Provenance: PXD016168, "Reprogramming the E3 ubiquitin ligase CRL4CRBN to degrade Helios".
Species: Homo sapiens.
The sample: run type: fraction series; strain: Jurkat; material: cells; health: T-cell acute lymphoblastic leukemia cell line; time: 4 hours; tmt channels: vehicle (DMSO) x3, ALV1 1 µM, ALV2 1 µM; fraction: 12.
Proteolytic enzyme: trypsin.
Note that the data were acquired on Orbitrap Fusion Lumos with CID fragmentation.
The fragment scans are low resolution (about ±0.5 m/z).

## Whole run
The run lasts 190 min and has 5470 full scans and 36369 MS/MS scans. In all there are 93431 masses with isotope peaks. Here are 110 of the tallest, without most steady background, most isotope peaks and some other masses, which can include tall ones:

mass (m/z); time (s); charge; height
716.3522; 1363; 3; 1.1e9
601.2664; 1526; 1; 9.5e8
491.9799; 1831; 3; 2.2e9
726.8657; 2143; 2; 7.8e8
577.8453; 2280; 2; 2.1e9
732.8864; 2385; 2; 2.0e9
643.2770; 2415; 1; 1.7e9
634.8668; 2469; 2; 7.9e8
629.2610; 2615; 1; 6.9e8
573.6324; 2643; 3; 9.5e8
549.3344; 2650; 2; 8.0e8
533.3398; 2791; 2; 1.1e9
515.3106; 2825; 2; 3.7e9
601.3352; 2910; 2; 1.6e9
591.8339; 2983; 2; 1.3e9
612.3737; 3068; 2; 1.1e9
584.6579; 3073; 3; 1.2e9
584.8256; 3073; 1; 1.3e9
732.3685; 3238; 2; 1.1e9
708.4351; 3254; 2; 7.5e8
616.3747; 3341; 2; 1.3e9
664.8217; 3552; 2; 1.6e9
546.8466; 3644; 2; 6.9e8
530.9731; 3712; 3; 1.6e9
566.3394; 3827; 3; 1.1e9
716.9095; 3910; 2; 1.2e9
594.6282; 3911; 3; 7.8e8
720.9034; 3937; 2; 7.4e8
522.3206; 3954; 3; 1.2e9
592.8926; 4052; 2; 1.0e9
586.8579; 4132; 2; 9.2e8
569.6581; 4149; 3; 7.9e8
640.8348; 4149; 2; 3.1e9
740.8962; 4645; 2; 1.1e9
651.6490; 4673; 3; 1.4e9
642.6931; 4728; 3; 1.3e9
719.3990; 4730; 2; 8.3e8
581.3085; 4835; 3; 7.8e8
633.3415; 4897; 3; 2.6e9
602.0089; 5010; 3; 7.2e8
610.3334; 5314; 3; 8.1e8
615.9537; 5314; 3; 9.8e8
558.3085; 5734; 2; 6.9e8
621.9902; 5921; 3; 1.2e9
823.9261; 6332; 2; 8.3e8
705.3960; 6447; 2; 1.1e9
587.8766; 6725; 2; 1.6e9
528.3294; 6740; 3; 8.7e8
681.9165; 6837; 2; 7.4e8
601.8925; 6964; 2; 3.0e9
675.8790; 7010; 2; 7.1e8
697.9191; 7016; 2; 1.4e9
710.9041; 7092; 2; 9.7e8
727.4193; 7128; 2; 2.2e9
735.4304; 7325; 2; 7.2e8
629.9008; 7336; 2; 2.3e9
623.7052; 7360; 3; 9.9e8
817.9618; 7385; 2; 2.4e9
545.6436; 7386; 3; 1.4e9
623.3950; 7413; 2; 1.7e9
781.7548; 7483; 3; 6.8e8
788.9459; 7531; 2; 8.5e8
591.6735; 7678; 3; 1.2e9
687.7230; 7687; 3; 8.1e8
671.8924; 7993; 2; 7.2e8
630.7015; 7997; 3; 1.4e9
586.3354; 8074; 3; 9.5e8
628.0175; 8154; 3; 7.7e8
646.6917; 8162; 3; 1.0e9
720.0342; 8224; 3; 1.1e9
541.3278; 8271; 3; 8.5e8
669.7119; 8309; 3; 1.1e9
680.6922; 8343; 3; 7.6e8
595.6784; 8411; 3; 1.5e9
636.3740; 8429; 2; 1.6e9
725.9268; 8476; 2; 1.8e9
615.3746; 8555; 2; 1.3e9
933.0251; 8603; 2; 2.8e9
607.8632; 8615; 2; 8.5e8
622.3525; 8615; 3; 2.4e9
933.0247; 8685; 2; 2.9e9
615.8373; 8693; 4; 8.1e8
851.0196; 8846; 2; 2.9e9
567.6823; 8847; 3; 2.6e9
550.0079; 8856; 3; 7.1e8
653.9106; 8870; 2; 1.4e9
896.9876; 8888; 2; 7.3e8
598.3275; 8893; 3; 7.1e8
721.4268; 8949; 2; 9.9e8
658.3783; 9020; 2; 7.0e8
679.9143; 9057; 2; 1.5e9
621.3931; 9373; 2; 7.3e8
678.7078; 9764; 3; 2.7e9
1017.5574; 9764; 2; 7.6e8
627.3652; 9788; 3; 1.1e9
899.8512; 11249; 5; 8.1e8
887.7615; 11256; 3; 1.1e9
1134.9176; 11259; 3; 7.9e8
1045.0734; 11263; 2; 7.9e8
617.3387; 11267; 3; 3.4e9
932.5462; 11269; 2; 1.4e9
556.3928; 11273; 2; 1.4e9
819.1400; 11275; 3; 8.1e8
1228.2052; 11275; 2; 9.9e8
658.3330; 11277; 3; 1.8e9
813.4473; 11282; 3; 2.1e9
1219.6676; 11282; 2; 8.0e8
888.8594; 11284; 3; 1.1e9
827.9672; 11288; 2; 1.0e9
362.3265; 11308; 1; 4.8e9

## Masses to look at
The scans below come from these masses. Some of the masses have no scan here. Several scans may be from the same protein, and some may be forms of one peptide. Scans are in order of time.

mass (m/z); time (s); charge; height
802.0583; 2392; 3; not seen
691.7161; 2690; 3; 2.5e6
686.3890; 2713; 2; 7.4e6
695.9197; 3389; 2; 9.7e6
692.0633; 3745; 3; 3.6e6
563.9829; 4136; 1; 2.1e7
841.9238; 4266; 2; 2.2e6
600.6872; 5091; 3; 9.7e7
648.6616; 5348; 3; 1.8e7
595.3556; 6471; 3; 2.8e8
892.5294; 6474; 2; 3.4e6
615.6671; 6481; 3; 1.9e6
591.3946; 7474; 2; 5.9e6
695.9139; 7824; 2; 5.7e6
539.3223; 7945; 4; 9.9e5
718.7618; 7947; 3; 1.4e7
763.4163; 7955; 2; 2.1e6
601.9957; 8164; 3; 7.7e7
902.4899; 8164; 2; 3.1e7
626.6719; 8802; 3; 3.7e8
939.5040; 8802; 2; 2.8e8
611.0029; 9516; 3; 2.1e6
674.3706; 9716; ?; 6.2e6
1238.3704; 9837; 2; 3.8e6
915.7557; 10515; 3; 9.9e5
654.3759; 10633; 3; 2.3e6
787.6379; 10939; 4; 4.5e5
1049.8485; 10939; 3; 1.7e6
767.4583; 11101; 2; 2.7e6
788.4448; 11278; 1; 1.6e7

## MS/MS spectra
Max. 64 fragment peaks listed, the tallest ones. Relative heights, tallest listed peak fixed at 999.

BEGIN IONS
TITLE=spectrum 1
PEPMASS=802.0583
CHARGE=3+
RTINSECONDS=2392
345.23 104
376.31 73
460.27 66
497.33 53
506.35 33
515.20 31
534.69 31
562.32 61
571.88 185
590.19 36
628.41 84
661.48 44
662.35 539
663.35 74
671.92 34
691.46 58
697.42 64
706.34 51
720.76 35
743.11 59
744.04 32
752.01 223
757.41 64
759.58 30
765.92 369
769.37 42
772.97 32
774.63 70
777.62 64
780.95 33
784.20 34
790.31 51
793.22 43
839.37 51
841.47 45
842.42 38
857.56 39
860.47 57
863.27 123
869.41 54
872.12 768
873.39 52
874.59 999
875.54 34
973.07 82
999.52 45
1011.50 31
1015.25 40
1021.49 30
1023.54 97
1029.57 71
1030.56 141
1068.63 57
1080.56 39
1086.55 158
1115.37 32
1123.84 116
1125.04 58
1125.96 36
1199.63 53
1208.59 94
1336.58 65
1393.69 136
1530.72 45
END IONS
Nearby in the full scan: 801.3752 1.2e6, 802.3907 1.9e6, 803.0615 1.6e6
Marked peaks: b1 = 345.23 | y1 = 376.31 | b2 = 460.27 | y6^2+ = 506.35 | y2 = 562.32 | b4 = 662.35 | b4 13C = 663.35 | y10^2+ = 691.46 | b11^2+ = 697.42 | b12^2+ = 765.92 | y11^2+ = 772.97 | y4 = 777.62 | y5-NH3 = 857.56 | b6 = 860.47 | y13-H2O^2+ or b14-NH3^2+ = 863.27 | y13^2+ = 872.12 | y5 = 874.59 | y5 13C = 875.54 | y15^2+ = 973.07 | b16^2+ = 1015.25 | b7 = 1023.54 | y16^2+ = 1030.56 | y7 = 1068.63 | b8 = 1080.56 | b9 = 1208.59 | b10 = 1336.58 | b11 = 1393.69 | b12 = 1530.72
Likeliest peptide: (+229.16)-N(+0.98)DSDPTYGQQGHPNTWK(+229.16) - 0.99
Source protein: Lipoma-preferred partner (LPP, Q93052)

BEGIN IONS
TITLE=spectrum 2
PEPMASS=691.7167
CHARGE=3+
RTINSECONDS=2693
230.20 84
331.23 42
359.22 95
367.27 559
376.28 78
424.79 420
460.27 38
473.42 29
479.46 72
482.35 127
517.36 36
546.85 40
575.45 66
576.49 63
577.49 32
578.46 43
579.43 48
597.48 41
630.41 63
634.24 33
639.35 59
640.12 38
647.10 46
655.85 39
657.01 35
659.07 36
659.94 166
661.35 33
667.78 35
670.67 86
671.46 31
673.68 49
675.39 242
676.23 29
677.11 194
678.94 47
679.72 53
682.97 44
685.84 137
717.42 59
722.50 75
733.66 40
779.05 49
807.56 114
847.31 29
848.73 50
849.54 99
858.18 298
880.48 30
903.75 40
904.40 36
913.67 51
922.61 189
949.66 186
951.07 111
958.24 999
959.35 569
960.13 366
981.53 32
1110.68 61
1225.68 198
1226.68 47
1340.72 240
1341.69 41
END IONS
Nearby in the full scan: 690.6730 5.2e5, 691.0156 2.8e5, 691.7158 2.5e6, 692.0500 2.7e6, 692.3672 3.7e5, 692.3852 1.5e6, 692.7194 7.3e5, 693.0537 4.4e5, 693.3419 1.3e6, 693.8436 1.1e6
Marked peaks: a1 = 331.23 | b1 = 359.22 | y2^2+ = 367.27 | y1 = 376.28 | y3^2+ = 424.79 | b2 = 460.27 | b3 = 517.36 | y6^2+ = 597.48 | b4 = 630.41 | b10^2+ or y7-NH3^2+ = 670.67 | y7^2+ = 678.94 | precursor-H2O^3+ = 685.84 | b5 = 717.42 | y8^2+ = 722.50 | y2 = 733.66 | y9^2+ = 779.05 | y10^2+ = 807.56 | y3 = 848.73 | y11^2+ = 858.18 | b6 = 880.48 | b7 = 981.53 | b8 = 1110.68 | b9 = 1225.68 | b9 13C = 1226.68 | b10 = 1340.72 | b10 13C = 1341.69
Likeliest peptide: (+229.16)-ETGLSYTEDDK(+229.16)K(+229.16) - 0.99
Source protein: Origin recognition complex subunit 1 (ORC1, Q13415)

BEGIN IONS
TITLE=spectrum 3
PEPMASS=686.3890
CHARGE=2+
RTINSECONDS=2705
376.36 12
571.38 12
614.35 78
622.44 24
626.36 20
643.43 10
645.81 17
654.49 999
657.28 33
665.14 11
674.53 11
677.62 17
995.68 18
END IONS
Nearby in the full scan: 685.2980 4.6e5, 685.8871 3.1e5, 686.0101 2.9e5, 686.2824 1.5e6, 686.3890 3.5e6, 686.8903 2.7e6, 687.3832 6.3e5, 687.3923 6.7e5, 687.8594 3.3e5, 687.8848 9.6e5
Marked peaks: y1 = 376.36 | y4-NH3 = 657.28
Likeliest peptide: (+229.16)-M(+15.99)SYAANLK(+229.16) - 0.90
Source protein: E3 ubiquitin-protein ligase UBR5 (UBR5, O95071)

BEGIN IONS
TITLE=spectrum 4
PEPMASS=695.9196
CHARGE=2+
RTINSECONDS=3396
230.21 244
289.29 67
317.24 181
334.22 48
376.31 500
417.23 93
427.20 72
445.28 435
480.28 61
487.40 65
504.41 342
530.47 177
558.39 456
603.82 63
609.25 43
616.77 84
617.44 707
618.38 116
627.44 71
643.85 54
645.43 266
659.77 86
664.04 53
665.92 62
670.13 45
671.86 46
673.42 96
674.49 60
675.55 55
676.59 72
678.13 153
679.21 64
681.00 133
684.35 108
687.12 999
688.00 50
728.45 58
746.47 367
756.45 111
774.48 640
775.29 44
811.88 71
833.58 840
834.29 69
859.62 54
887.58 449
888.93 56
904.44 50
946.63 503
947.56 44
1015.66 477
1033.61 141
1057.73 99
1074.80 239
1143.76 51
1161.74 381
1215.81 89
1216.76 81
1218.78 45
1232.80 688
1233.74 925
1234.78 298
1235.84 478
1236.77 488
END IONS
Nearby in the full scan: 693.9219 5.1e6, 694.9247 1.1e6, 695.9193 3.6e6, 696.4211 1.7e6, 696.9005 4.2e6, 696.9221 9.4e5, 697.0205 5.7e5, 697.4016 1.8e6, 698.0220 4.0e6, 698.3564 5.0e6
Marked peaks: a1 = 289.29 | b1 = 317.24 | y1 = 376.31 | a2 or y5^2+ = 417.23 | b2-H2O = 427.20 | b2 = 445.28 | y2-NH3 = 487.40 | y2 = 504.41 | a3 = 530.47 | b3 = 558.39 | y3 = 617.44 | y3 13C = 618.38 | b4-H2O = 627.44 | b4 = 645.43 | precursor-H2O^2+ = 687.12 | y4-H2O = 728.45 | y4 = 746.47 | b5-H2O = 756.45 | b5 = 774.48 | b5 13C = 775.29 | y5 = 833.58 | a6 = 859.62 | b6 = 887.58 | y6 = 946.63 | y6 13C = 947.56 | b7 = 1015.66 | y7-NH3 = 1057.73 | y7 = 1074.80
Likeliest peptide: (+229.16)-SQLSELQK(+229.16) - 0.99
Source protein: Pericentrin (PCNT, O95613)

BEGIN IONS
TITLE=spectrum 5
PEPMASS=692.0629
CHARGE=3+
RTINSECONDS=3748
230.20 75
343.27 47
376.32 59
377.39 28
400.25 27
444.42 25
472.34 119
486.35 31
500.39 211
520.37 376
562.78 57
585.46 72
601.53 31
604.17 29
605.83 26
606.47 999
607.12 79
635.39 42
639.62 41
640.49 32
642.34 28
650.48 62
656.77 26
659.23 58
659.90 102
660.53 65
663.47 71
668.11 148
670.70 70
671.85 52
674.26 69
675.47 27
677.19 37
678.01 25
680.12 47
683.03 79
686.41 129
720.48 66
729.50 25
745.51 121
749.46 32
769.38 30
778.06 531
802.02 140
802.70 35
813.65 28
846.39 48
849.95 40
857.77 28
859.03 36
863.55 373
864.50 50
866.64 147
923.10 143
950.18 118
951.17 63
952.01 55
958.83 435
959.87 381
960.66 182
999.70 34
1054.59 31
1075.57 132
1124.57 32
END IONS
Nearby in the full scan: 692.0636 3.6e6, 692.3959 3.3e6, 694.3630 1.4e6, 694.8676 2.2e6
Marked peaks: b1 = 343.27 | y1 = 376.32 | a2 = 444.42 | b2 = 472.34 | b5^2+ = 500.39 | y3 = 520.37 | b3 = 585.46 | b7^2+ = 606.47 | y4 = 635.39 | b8^2+ = 663.47 | precursor-H2O^3+ = 686.41 | b9^2+ = 720.48 | y10^2+ = 745.51 | y5 = 749.46 | b10^2+ = 778.06 | y11^2+ = 802.02 | b12^2+ = 849.95 | y6 = 863.55 | y6 13C = 864.50 | y12^2+ = 866.64 | b5 = 999.70 | y8 = 1075.57
Likeliest peptide: (+229.16)-LELGK(+229.16)PDNNDGSK(+229.16) - 0.99
Source protein: E3 ubiquitin-protein ligase UBR5 (UBR5, O95071)

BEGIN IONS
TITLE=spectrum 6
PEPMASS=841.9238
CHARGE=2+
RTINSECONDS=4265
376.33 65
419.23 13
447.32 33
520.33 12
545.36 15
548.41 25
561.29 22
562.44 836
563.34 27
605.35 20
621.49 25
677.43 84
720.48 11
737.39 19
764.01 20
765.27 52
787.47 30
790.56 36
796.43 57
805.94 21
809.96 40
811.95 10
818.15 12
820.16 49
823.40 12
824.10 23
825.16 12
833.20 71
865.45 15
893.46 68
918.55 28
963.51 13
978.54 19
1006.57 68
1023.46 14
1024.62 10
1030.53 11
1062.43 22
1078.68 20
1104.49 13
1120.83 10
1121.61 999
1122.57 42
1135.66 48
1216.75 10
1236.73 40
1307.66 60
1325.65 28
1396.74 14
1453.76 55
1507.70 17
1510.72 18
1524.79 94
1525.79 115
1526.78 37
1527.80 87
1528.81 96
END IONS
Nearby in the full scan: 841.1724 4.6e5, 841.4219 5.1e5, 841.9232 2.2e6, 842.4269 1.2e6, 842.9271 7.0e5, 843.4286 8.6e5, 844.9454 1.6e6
Marked peaks: y1 = 376.33 | b2 = 447.32 | a3 = 520.33 | b3 = 548.41 | y2 = 562.44 | y2 13C = 563.34 | b4 = 605.35 | y3 = 677.43 | b5 = 765.27 | y4 = 790.56 | precursor-H2O^2+ = 833.20 | b6 = 893.46 | y5 = 918.55 | b7 = 1006.57 | b8 = 1121.61 | b8 13C = 1122.57 | y7 = 1135.66 | y8 = 1236.73 | b9 = 1307.66
Likeliest peptide: (+229.16)-GC(+57.02)TGC(+57.02)QIDWK(+229.16) - 0.99
Source protein: Nucleosome assembly protein 1-like 1 (NAP1L1, P55209)

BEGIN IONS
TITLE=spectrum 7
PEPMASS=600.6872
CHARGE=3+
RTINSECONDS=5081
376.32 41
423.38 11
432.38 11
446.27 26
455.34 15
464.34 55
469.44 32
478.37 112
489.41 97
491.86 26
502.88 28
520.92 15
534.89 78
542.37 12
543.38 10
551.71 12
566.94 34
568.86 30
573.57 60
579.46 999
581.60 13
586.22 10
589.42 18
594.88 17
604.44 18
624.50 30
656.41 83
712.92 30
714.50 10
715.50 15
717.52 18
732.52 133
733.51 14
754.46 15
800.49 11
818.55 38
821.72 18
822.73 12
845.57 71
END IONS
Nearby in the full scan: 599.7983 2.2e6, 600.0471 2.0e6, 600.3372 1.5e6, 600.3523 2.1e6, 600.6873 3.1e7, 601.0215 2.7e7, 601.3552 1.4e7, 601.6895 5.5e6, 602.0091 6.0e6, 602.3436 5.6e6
Marked peaks: y1 = 376.32 | b6^2+ = 478.37 | y2 = 489.41 | y6^2+ = 491.86 | b7^2+ = 534.89 | y4 = 732.52 | y4 13C = 733.51 | b5 = 818.55 | y5 = 845.57
Likeliest peptide: (+229.16)-M(+15.99)LVQTHLQDLK(+229.16) - 0.99
Source protein: Septin-1 (SEPTIN1, Q8WYJ6)

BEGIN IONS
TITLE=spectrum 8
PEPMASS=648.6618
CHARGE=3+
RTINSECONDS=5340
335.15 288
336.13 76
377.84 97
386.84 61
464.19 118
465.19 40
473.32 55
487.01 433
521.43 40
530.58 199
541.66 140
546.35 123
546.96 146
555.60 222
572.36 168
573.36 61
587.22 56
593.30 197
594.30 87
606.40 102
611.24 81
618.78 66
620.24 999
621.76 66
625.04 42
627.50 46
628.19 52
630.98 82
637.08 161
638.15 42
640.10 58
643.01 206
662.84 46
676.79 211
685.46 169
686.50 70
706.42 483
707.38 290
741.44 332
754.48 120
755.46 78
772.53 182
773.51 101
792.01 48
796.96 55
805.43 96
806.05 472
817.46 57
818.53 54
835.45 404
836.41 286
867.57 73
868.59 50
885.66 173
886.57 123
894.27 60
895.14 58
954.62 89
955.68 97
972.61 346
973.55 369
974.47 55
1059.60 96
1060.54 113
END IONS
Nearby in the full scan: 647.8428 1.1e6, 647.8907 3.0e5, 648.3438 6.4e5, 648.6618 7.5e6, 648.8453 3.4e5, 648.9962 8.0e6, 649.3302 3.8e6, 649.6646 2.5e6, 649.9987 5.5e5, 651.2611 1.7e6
Marked peaks: y2 = 335.15 | y3 = 464.19 | y3 13C = 465.19 | b2 = 473.32 | b7^2+ or y7^2+ = 487.01 | y8^2+ = 530.58 | b8-H2O^2+ = 546.35 | b8^2+ = 555.60 | b3 = 572.36 | b3 13C = 573.36 | y4 = 593.30 | y4 13C = 594.30 | b9^2+ = 620.24 | precursor-H2O^3+ = 643.01 | b10^2+ = 676.79 | b4 = 685.46 | b4 13C = 686.50 | y5 = 706.42 | y5 13C = 707.38 | b5-H2O = 754.48 | b5 = 772.53 | b5 13C = 773.51 | b12^2+ = 805.43 | y6-H2O = 817.46 | y6 = 835.45 | b6-H2O = 867.57 | b13^2+ or b6 = 885.66 | b7-H2O = 954.62 | b7 = 972.61 | y8 = 1059.60
Likeliest peptide: (+229.16)-DQVLSLSHEIEEC(+57.02)R - 0.99
Source protein: Pericentrin (PCNT, O95613)

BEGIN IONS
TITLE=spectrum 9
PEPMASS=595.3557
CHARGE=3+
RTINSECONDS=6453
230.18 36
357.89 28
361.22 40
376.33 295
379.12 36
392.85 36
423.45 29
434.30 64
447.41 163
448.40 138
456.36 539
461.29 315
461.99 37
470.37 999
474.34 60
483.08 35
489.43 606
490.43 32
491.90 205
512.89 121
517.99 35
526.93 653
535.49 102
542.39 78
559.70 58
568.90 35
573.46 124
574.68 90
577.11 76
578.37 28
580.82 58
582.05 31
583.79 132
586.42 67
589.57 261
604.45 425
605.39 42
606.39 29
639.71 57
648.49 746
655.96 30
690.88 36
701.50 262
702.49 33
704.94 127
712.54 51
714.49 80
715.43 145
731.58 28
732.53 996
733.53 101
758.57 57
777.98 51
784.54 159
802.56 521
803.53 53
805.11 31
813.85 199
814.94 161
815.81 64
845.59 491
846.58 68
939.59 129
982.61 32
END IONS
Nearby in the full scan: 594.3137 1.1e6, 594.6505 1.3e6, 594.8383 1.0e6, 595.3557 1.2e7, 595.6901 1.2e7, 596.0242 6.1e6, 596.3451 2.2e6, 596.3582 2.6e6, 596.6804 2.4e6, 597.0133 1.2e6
Against scan 7, the neutral mass is about 15.99 Da lighter. The peaks in common include scan 7's y1, y2, y4, y5 and y6^2+. Shifted by that mass, divided by the ion's charge: that scan's b5 to 802.56, b6^2+ to 470.37, b7^2+ to 526.93.
Marked peaks: b1 = 361.22 | y1 = 376.33 | y5^2+ = 423.45 | b2-H2O = 456.36 | b6-H2O^2+ = 461.29 | b6^2+ = 470.37 | b2 = 474.34 | y2 = 489.43 | y2 13C = 490.43 | y6^2+ = 491.90 | b7^2+ = 526.93 | y7^2+ = 542.39 | b3 = 573.46 | y3-H2O = 586.42 | precursor-H2O^3+ = 589.57 | y3 = 604.45 | y3 13C = 605.39 | b9^2+ = 648.49 | y9^2+ = 655.96 | b4 = 701.50 | b4 13C = 702.49 | b10^2+ = 704.94 | y10^2+ = 712.54 | y4-H2O = 714.49 | y4-NH3 = 715.43 | y4 = 732.53 | y4 13C = 733.53 | b5-H2O = 784.54 | b5 = 802.56 | b5 13C = 803.53 | y5 = 845.59 | y5 13C = 846.58 | b6 = 939.59 | y6 = 982.61
Likeliest peptide: (+229.16)-MLVQTHLQDLK(+229.16) - 0.99
Source protein: Septin-1 (SEPTIN1, Q8WYJ6)

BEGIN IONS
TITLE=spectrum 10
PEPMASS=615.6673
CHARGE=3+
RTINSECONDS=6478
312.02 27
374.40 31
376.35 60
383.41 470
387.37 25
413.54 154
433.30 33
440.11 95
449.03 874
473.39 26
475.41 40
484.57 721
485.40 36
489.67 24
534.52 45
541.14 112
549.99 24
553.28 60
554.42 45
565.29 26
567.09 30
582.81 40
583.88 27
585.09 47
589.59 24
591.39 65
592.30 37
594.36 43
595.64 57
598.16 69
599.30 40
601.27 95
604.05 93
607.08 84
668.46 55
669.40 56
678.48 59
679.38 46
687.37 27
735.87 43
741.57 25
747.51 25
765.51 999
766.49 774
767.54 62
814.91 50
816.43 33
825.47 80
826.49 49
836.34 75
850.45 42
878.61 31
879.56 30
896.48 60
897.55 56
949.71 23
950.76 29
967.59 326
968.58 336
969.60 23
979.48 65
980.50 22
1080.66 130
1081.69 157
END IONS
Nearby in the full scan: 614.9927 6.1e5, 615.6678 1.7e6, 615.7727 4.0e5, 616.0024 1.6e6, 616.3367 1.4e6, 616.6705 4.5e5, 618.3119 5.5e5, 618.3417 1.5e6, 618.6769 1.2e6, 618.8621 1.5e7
Marked peaks: y6^2+ = 383.41 | b5^2+ = 413.54 | y7^2+ = 440.11 | b6^2+ = 449.03 | b7^2+ = 484.57 | b8^2+ = 541.14 | y4 = 553.28 | y11-H2O^2+ = 604.05 | y5 = 668.46 | b4 = 678.48 | y6 = 765.51 | b5 = 825.47 | b5 13C = 826.49 | b6 = 896.48 | b7 = 967.59 | b8 = 1080.66
Likeliest peptide: (+229.16)-EYVGFAALPN(+0.98)QLHR - 0.75 or (+229.16)-EYVGFAALPNQ(+0.98)LHR - 0.20
The peaks do not settle the modification site.
Source protein: Septin-1 (SEPTIN1, Q8WYJ6)

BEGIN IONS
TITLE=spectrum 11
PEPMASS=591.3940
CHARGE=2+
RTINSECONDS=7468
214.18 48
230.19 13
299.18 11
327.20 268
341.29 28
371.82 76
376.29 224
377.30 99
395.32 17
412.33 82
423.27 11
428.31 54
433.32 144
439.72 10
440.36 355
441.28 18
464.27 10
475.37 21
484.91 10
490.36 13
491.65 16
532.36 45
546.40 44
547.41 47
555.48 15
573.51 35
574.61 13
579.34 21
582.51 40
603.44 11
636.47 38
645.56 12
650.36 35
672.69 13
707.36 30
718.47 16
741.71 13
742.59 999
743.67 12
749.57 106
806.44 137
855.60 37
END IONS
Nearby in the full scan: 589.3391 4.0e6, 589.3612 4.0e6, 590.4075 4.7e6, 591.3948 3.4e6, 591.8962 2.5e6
Marked peaks: b2 = 214.18 | b3 = 327.20 | y5^2+ = 371.82 | y1 = 376.29 | a4 = 412.33 | y6^2+ = 428.31 | y2 = 433.32 | b4 = 440.36 | b4 13C = 441.28 | y3 = 546.40 | precursor-H2O^2+ = 582.51 | b6 = 636.47 | y5 = 742.59 | y5 13C = 743.67 | b7 = 749.57 | b8 = 806.44 | y6 = 855.60
Likeliest peptide: VNIIPVIGK(+229.16) - 0.99
Source protein: Septin-1 (SEPTIN1, Q8WYJ6)

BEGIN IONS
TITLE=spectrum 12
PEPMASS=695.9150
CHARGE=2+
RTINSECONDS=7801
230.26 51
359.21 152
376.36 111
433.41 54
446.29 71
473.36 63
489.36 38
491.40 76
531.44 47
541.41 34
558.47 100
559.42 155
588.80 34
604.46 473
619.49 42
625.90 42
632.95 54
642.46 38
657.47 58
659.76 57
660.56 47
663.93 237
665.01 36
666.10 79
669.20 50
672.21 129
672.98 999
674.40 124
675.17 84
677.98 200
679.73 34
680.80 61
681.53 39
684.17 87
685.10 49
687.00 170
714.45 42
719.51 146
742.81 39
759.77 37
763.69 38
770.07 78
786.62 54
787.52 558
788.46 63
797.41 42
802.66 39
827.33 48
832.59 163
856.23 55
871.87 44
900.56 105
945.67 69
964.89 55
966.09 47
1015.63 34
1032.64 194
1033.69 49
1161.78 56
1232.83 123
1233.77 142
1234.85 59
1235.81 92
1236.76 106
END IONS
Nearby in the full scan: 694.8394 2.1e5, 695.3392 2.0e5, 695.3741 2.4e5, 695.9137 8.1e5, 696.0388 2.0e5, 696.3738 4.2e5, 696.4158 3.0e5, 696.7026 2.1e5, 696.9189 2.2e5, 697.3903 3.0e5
Marked peaks: y1 = 376.36 | b2 = 446.29 | y6^2+ = 473.36 | y2 = 489.36 | y3 = 604.46 | b4 = 674.40 | precursor-H2O^2+ = 687.00 | b5 = 787.52 | b5 13C = 788.46 | y6 = 945.67 | y7 = 1032.64 | y7 13C = 1033.69
Likeliest peptide: (+229.16)-ESEVLDLK(+229.16) - 0.95
Source protein: Pericentrin (PCNT, O95613)

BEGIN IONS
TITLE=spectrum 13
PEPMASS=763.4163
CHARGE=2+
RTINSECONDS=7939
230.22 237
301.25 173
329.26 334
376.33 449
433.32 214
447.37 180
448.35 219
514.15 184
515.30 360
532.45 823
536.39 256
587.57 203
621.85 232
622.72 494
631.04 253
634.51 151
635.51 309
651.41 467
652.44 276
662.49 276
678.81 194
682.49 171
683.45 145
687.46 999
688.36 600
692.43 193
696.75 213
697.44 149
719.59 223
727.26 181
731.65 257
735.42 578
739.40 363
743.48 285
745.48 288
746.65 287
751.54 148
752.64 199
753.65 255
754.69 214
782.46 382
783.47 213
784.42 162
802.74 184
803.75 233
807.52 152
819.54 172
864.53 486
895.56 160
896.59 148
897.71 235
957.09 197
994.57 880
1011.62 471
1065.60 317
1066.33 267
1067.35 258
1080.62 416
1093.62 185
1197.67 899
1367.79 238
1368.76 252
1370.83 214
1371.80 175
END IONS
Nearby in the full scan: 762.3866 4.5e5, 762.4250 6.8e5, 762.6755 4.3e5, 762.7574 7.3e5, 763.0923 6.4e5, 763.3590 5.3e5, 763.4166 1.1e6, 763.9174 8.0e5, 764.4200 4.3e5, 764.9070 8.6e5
Marked peaks: a1 = 301.25 | b1 = 329.26 | y1 = 376.33 | y2 = 433.32 | b2 = 515.30 | y3 = 532.45 | a3 = 634.51 | b3 = 662.49 | b4 = 719.59 | y5 = 807.52 | y6 = 864.53 | b6 = 994.57 | y7 = 1011.62 | b7 = 1093.62 | y8 = 1197.67
Likeliest peptide: (+229.16)-VWFGC(+57.02)DVGK(+229.16) - 0.99
Source protein: Bleomycin hydrolase (BLMH, Q13867)

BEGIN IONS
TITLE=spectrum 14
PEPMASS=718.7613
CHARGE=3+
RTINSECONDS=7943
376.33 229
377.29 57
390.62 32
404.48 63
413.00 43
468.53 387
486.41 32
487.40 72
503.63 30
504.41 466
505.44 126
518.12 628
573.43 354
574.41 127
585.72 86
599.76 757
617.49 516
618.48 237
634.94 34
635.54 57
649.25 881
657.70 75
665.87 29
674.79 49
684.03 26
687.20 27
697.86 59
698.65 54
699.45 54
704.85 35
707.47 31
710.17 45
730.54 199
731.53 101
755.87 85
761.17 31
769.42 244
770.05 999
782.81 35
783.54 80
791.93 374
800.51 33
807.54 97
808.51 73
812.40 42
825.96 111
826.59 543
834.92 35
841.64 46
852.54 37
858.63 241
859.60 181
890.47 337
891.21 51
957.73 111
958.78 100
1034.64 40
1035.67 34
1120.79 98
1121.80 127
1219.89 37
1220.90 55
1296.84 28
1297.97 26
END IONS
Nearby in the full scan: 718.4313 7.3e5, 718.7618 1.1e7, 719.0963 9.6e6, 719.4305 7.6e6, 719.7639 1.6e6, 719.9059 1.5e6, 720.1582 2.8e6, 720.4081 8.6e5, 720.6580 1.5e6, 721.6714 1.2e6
Marked peaks: y1 = 376.33 | y1 13C = 377.29 | b5^2+ = 404.48 | b6^2+ = 468.53 | y2-H2O = 486.41 | y2-NH3 = 487.40 | y2 = 504.41 | y2 13C = 505.44 | b7^2+ = 518.12 | b3 = 573.43 | b3 13C = 574.41 | b8^2+ = 599.76 | y3 = 617.49 | y3 13C = 618.48 | b9^2+ = 649.25 | y4 = 730.54 | y4 13C = 731.53 | b11^2+ = 769.42 | y11^2+ = 791.93 | b5 = 807.54 | b12^2+ = 825.96 | y5-NH3 = 841.64 | y5 = 858.63 | b13^2+ = 890.47 | y6 = 957.73 | b7 = 1034.64 | y7 = 1120.79 | y8 = 1219.89 | b9 = 1296.84 | b9 13C = 1297.97
Likeliest peptide: (+229.16)-LTEPHQVYVQILQK(+229.16) - 0.99
Source protein: Origin recognition complex subunit 1 (ORC1, Q13415)

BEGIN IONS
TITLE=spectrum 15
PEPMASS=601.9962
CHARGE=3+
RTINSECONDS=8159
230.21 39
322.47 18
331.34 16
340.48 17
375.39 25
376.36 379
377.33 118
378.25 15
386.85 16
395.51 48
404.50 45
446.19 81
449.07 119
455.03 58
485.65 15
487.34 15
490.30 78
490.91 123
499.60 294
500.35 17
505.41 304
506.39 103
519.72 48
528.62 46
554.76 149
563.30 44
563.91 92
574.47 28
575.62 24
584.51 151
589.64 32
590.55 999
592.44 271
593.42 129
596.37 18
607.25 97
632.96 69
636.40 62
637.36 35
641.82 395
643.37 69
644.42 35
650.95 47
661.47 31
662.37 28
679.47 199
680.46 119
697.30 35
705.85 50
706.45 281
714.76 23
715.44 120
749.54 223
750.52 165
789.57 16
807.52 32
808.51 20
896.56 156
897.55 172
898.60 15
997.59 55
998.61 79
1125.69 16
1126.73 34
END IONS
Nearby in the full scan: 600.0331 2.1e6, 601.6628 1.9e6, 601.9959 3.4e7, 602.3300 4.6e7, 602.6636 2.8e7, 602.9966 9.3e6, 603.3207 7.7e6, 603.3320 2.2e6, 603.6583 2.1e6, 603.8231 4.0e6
Marked peaks: y1 = 376.36 | y1 13C = 377.33 | y5^2+ = 404.50 | b5^2+ = 449.07 | y6^2+ = 455.03 | b6-H2O^2+ = 490.30 | b6^2+ = 499.60 | y2 or b2 = 505.41 | y7^2+ = 528.62 | b7^2+ = 563.30 | y3-H2O = 574.47 | y3 = 592.44 | y3 13C = 593.42 | b8^2+ = 607.25 | b3 = 636.40 | y4-H2O = 661.47 | y4 = 679.47 | b4 = 749.54 | y5 = 807.52 | y5 13C = 808.51 | b5 = 896.56 | b6 = 997.59 | b7 = 1125.69
Likeliest peptide: (+229.16)-QFMIFTQSSEK(+229.16) - 0.99
Source protein: DCN1-like protein 1 (DCUN1D1, Q96GG9)

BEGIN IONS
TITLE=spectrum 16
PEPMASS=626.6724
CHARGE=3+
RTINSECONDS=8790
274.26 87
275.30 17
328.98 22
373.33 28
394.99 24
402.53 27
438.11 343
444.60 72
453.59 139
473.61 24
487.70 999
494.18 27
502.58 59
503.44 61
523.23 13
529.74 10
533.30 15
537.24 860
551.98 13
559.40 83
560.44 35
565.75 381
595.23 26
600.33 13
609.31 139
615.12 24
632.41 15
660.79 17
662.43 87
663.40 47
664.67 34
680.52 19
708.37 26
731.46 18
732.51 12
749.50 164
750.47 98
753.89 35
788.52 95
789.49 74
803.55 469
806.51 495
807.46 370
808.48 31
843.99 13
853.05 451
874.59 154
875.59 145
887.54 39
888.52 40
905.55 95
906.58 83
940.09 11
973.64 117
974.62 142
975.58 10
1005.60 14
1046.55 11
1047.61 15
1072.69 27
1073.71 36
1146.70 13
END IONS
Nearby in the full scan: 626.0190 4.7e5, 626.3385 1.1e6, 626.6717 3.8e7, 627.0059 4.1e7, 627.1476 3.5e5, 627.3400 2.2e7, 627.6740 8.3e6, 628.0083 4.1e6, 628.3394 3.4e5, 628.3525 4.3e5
Marked peaks: y2 = 274.26 | y3 = 373.33 | b6^2+ = 438.11 | y8^2+ = 453.59 | b7^2+ = 487.70 | b8^2+ = 537.24 | b3 = 559.40 | b3 13C = 560.44 | b9^2+ = 565.75 | b10^2+ = 609.31 | y5 = 662.43 | y5 13C = 663.40 | y6 = 749.50 | y6 13C = 750.47 | y7-H2O = 788.52 | b5 = 803.55 | y7 = 806.51 | b6 = 874.59 | y8-H2O = 887.54 | y8-NH3 = 888.52 | y8 = 905.55 | b7 = 973.64 | b8 = 1072.69
Likeliest peptide: (+229.16)-ESIPFAVVGSC(+57.02)EVVR - 0.99
Source protein: Septin-1 (SEPTIN1, Q8WYJ6)

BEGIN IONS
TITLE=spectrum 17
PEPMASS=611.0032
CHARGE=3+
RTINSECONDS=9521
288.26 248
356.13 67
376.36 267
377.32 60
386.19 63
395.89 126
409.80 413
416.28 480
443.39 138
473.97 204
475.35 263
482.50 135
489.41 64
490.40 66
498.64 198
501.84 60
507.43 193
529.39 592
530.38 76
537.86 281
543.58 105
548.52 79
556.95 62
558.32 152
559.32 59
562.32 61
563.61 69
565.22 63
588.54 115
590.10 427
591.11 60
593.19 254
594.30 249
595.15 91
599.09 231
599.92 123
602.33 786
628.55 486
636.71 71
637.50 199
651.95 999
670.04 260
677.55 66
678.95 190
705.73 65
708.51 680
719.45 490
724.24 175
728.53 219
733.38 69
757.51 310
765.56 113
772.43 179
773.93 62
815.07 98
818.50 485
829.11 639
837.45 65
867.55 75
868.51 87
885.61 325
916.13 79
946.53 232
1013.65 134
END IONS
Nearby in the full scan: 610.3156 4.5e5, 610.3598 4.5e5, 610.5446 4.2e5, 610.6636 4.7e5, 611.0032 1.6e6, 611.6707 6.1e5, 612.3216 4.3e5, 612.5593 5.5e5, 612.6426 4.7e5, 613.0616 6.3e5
Marked peaks: y2 = 288.26 | b5^2+ = 409.80 | y3 = 416.28 | y7^2+ = 443.39 | b6^2+ = 473.97 | y8^2+ = 507.43 | y4 = 529.39 | y4 13C = 530.38 | b7^2+ = 537.86 | y9^2+ = 556.95 | a3 = 562.32 | b8^2+ = 602.33 | y5 = 628.55 | b9^2+ = 651.95 | b10^2+ = 708.51 | b4 = 719.45 | y6 = 757.51 | b11^2+ = 772.43 | b5 = 818.50 | b12^2+ = 829.11 | y7-H2O = 867.55 | y7-NH3 = 868.51 | y7 = 885.61 | b6 = 946.53 | y8 = 1013.65
Likeliest peptide: (+229.16)-SLC(+57.02)EVQQEVLQLR - 0.99
Source protein: Pericentrin (PCNT, O95613)

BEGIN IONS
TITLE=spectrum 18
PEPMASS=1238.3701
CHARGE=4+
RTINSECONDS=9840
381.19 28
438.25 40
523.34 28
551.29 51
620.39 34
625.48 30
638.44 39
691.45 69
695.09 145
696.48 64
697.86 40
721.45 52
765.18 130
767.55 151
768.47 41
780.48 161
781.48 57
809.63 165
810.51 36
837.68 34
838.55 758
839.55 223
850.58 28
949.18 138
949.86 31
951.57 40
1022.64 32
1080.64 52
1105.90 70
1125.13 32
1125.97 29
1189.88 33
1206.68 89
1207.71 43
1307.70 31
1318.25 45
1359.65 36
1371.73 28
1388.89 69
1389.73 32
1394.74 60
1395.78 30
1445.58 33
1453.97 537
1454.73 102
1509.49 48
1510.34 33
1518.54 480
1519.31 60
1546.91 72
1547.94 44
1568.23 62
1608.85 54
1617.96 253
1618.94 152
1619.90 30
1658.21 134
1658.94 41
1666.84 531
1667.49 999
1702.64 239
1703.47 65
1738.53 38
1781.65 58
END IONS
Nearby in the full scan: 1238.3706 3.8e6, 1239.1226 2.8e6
Marked peaks: nothing assigned
Likeliest peptide: unknown

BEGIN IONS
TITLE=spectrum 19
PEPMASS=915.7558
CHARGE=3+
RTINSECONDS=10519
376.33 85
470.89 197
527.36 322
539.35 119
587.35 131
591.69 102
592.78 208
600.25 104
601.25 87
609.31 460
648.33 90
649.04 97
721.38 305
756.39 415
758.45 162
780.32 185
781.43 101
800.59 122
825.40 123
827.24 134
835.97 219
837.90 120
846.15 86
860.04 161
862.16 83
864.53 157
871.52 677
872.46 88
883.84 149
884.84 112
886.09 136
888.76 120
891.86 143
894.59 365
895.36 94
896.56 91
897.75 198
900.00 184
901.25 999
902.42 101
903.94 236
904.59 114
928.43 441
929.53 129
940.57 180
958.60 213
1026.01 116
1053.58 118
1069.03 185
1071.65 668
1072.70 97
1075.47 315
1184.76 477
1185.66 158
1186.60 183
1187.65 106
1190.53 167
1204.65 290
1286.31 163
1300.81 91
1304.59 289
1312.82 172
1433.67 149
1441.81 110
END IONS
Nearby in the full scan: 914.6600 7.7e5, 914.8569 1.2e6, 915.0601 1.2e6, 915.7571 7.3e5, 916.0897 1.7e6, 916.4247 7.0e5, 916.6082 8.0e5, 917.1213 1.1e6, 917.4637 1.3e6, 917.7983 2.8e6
Marked peaks: b3 = 587.35 | y5 = 609.31 | b11^2+ = 721.38 | y6 = 756.39 | b5 = 758.45 | b13-H2O^2+ = 827.24 | b13^2+ = 835.97 | y14^2+ = 837.90 | b6 or y7 = 871.52 | y15^2+ = 894.59 | y8 = 928.43 | y8 13C = 929.53 | b7-H2O = 940.57 | b7 = 958.60 | b8-H2O = 1053.58 | b17^2+ = 1069.03 | b8 = 1071.65 | b8 13C = 1072.70 | y9 = 1075.47 | b9 = 1184.76 | b9 13C = 1185.66 | y10 = 1190.53 | b21^2+ = 1286.31 | y11 = 1304.59 | b10 = 1312.82 | y12 = 1433.67 | b11 = 1441.81
Likeliest peptide: (+229.16)-EEVGNISILQENDFGDFGM(+15.99)DDR - 0.99
Source protein: Double-strand-break repair protein rad21 homolog (RAD21, O60216)

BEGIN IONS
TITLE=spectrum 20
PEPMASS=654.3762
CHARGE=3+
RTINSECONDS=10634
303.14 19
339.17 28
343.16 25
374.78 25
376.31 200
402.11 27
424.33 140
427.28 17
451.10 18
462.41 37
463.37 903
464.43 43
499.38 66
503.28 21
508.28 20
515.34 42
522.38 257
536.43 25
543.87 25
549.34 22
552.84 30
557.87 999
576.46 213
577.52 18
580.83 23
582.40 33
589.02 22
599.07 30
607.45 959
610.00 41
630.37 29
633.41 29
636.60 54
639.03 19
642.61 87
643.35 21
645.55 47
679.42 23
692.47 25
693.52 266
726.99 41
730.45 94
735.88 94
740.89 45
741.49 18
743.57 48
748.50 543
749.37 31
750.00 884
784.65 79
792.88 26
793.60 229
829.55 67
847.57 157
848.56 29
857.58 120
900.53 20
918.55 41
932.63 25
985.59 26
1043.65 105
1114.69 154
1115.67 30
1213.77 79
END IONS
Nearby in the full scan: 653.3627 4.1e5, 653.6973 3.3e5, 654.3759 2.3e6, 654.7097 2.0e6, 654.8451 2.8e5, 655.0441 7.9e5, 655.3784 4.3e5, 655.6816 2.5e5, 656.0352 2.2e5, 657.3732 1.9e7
Marked peaks: y5^2+ = 374.78 | y1 = 376.31 | y6^2+ = 424.33 | y2 = 463.37 | y2 13C = 464.43 | b3 = 515.34 | b7^2+ = 522.38 | y8^2+ = 552.84 | b8^2+ = 557.87 | y3 = 576.46 | y3 13C = 577.52 | b9^2+ = 607.45 | y9^2+ = 610.00 | b4 = 630.37 | y4 = 633.41 | b11^2+ = 693.52 | y5-H2O = 730.45 | b5 = 743.57 | y5 = 748.50 | y5 13C = 749.37 | b12^2+ = 750.00 | b13^2+ = 793.60 | y6 = 847.57 | y6 13C = 848.56 | b6 = 857.58 | y7 = 918.55 | b7 = 1043.65 | b8 = 1114.69 | b8 13C = 1115.67 | b9 = 1213.77
Likeliest peptide: (+229.16)-LTADINWAVN(+0.98)GISK(+229.16) - 0.99
Source protein: DNA-directed RNA polymerase I subunit RPA2 (POLR1B, Q9H9Y6)

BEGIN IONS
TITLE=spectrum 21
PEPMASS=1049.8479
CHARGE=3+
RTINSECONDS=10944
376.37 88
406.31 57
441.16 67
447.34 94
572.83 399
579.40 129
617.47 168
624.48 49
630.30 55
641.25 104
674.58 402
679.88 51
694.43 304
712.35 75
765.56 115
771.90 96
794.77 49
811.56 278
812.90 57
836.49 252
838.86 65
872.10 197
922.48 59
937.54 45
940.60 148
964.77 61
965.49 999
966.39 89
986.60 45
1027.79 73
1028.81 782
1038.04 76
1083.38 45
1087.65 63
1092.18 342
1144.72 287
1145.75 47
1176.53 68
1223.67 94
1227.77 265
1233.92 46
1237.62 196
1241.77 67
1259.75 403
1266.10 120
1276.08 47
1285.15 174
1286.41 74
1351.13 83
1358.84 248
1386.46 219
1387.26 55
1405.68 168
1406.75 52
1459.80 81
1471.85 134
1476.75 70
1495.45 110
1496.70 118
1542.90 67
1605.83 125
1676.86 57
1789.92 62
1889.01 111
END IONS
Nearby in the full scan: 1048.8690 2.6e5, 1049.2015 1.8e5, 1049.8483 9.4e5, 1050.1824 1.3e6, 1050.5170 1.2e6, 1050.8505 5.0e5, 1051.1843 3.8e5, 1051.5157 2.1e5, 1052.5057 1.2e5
Marked peaks: y1 = 376.37 | y6^2+ = 406.31 | y2 = 447.34 | y9^2+ = 572.83 | b3 = 579.40 | y4 = 617.47 | y5 = 674.58 | y11^2+ = 679.88 | b4 = 694.43 | b5 or y20-H2O^3+ = 765.56 | y6 = 811.56 | b6 or y14^2+ = 836.49 | b14^2+ = 838.86 | y15^2+ = 872.10 | a7 = 937.54 | y7 = 940.60 | b7 = 965.49 | b7 13C = 966.39 | y17^2+ = 986.60 | y8 = 1087.65 | y19^2+ = 1092.18 | y9 = 1144.72 | y9 13C = 1145.75 | b9 = 1176.53 | y22^2+ = 1227.77 | b21^2+ = 1237.62 | y10-H2O = 1241.77 | y10 = 1259.75 | b22^2+ = 1266.10 | y23^2+ = 1285.15 | b24^2+ = 1351.13 | y11 = 1358.84 | y25^2+ = 1386.46 | b11 = 1405.68 | b11 13C = 1406.75 | b12-NH3 = 1459.80 | y12 = 1471.85 | b12 = 1476.75 | y13 = 1542.90 | b13 = 1605.83 | b14 = 1676.86 | b15 = 1789.92 | b16 = 1889.01
Likeliest peptide: (+229.16)-FSDDAAEPNNDAEALVN(+0.98)GFEHGGLAK(+229.16) - 0.99
Source protein: Protein bicaudal D homolog 2 (BICD2, Q8TD16)

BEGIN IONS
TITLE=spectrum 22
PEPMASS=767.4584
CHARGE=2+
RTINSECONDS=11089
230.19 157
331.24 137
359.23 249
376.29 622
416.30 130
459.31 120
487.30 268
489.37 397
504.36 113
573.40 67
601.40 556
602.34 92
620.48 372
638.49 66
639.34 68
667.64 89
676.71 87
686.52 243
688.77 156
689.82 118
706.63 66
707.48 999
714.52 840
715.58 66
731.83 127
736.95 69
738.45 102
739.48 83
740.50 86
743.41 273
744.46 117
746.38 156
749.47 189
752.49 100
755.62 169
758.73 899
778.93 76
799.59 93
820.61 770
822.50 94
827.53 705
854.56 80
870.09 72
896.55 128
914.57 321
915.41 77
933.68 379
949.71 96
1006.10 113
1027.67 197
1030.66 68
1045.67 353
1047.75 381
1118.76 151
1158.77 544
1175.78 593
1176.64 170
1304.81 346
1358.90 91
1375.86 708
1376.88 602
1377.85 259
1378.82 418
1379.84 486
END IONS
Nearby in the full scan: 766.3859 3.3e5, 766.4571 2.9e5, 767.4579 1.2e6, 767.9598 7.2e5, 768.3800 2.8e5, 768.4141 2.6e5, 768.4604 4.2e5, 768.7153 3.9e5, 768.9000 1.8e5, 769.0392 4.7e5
Marked peaks: a1 = 331.24 | b1 = 359.23 | y1 = 376.29 | b2 = 416.30 | a3 = 459.31 | b3 = 487.30 | y2 = 489.37 | a4 = 573.40 | b4 = 601.40 | b4 13C = 602.34 | y3 = 620.48 | a5 = 686.52 | y4 = 707.48 | b5 = 714.52 | b5 13C = 715.58 | precursor-H2O^2+ = 758.73 | a6 = 799.59 | y5 = 820.61 | b6 = 827.53 | b7-H2O = 896.55 | b7 = 914.57 | b7 13C = 915.41 | y6 = 933.68 | b8-H2O = 1027.67 | y7-NH3 = 1030.66 | b8 = 1045.67 | y7 = 1047.75 | y8 = 1118.76 | b9 = 1158.77 | y9 = 1175.78 | y9 13C = 1176.64
Likeliest peptide: (+229.16)-EGANLLSMLK(+229.16) - 0.99
Source protein: Pericentrin (PCNT, O95613)

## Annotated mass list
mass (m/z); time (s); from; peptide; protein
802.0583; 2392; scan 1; (+229.16)-N(+0.98)DSDPTYGQQGHPNTWK(+229.16); LPP
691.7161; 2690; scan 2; (+229.16)-ETGLSYTEDDK(+229.16)K(+229.16); ORC1
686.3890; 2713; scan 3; (+229.16)-M(+15.99)SYAANLK(+229.16); UBR5
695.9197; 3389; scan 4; (+229.16)-SQLSELQK(+229.16); PCNT
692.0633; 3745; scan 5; (+229.16)-LELGK(+229.16)PDNNDGSK(+229.16); UBR5
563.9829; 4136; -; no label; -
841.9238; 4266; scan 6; (+229.16)-GC(+57.02)TGC(+57.02)QIDWK(+229.16); NAP1L1
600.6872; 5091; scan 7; (+229.16)-M(+15.99)LVQTHLQDLK(+229.16); SEPTIN1
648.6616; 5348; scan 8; (+229.16)-DQVLSLSHEIEEC(+57.02)R; PCNT
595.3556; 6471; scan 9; (+229.16)-MLVQTHLQDLK(+229.16); SEPTIN1
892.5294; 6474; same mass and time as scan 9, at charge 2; (+229.16)-MLVQTHLQDLK(+229.16); SEPTIN1
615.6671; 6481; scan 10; (+229.16)-EYVGFAALPN(+0.98)QLHR (site uncertain); SEPTIN1
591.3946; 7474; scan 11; VNIIPVIGK(+229.16); SEPTIN1
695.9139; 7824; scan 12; (+229.16)-ESEVLDLK(+229.16); PCNT
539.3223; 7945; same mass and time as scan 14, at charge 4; (+229.16)-LTEPHQVYVQILQK(+229.16); ORC1
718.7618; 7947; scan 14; (+229.16)-LTEPHQVYVQILQK(+229.16); ORC1
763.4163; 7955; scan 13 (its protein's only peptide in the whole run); (+229.16)-VWFGC(+57.02)DVGK(+229.16); BLMH (rests on one peptide)
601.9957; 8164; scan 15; (+229.16)-QFMIFTQSSEK(+229.16); DCUN1D1
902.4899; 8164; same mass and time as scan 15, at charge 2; (+229.16)-QFMIFTQSSEK(+229.16); DCUN1D1
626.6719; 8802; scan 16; (+229.16)-ESIPFAVVGSC(+57.02)EVVR; SEPTIN1
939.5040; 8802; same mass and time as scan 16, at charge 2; (+229.16)-ESIPFAVVGSC(+57.02)EVVR; SEPTIN1
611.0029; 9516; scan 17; (+229.16)-SLC(+57.02)EVQQEVLQLR; PCNT
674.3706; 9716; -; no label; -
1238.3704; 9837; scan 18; no label; -
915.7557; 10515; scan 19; (+229.16)-EEVGNISILQENDFGDFGM(+15.99)DDR; RAD21
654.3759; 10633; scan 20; (+229.16)-LTADINWAVN(+0.98)GISK(+229.16); POLR1B
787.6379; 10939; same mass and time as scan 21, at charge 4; (+229.16)-FSDDAAEPNNDAEALVN(+0.98)GFEHGGLAK(+229.16); BICD2
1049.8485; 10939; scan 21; (+229.16)-FSDDAAEPNNDAEALVN(+0.98)GFEHGGLAK(+229.16); BICD2
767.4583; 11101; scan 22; (+229.16)-EGANLLSMLK(+229.16); PCNT
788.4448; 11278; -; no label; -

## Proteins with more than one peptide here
- Scans 2 and 14: 2 peptides of Origin recognition complex subunit 1 (ORC1, Q13415). These scans cover residues 298-309 and 573-586 of its 861 residues.
- Scans 3 and 5: 2 peptides of E3 ubiquitin-protein ligase UBR5 (UBR5, O95071). These scans cover residues 79-91 and 2102-2109 of its 2799 residues.
- Scans 4, 8, 12, 17 and 22: 5 peptides of Pericentrin (PCNT, O95613). These scans cover residues 1107-1120, 1136-1145, 1652-1659, 2626-2638 and 2738-2745 of its 3336 residues.
- Scans 7, 9, 10, 11 and 16: 4 peptides of Septin-1 (SEPTIN1, Q8WYJ6). These scans cover residues 9-22, 168-176, 226-240 and 273-283 of its 372 residues.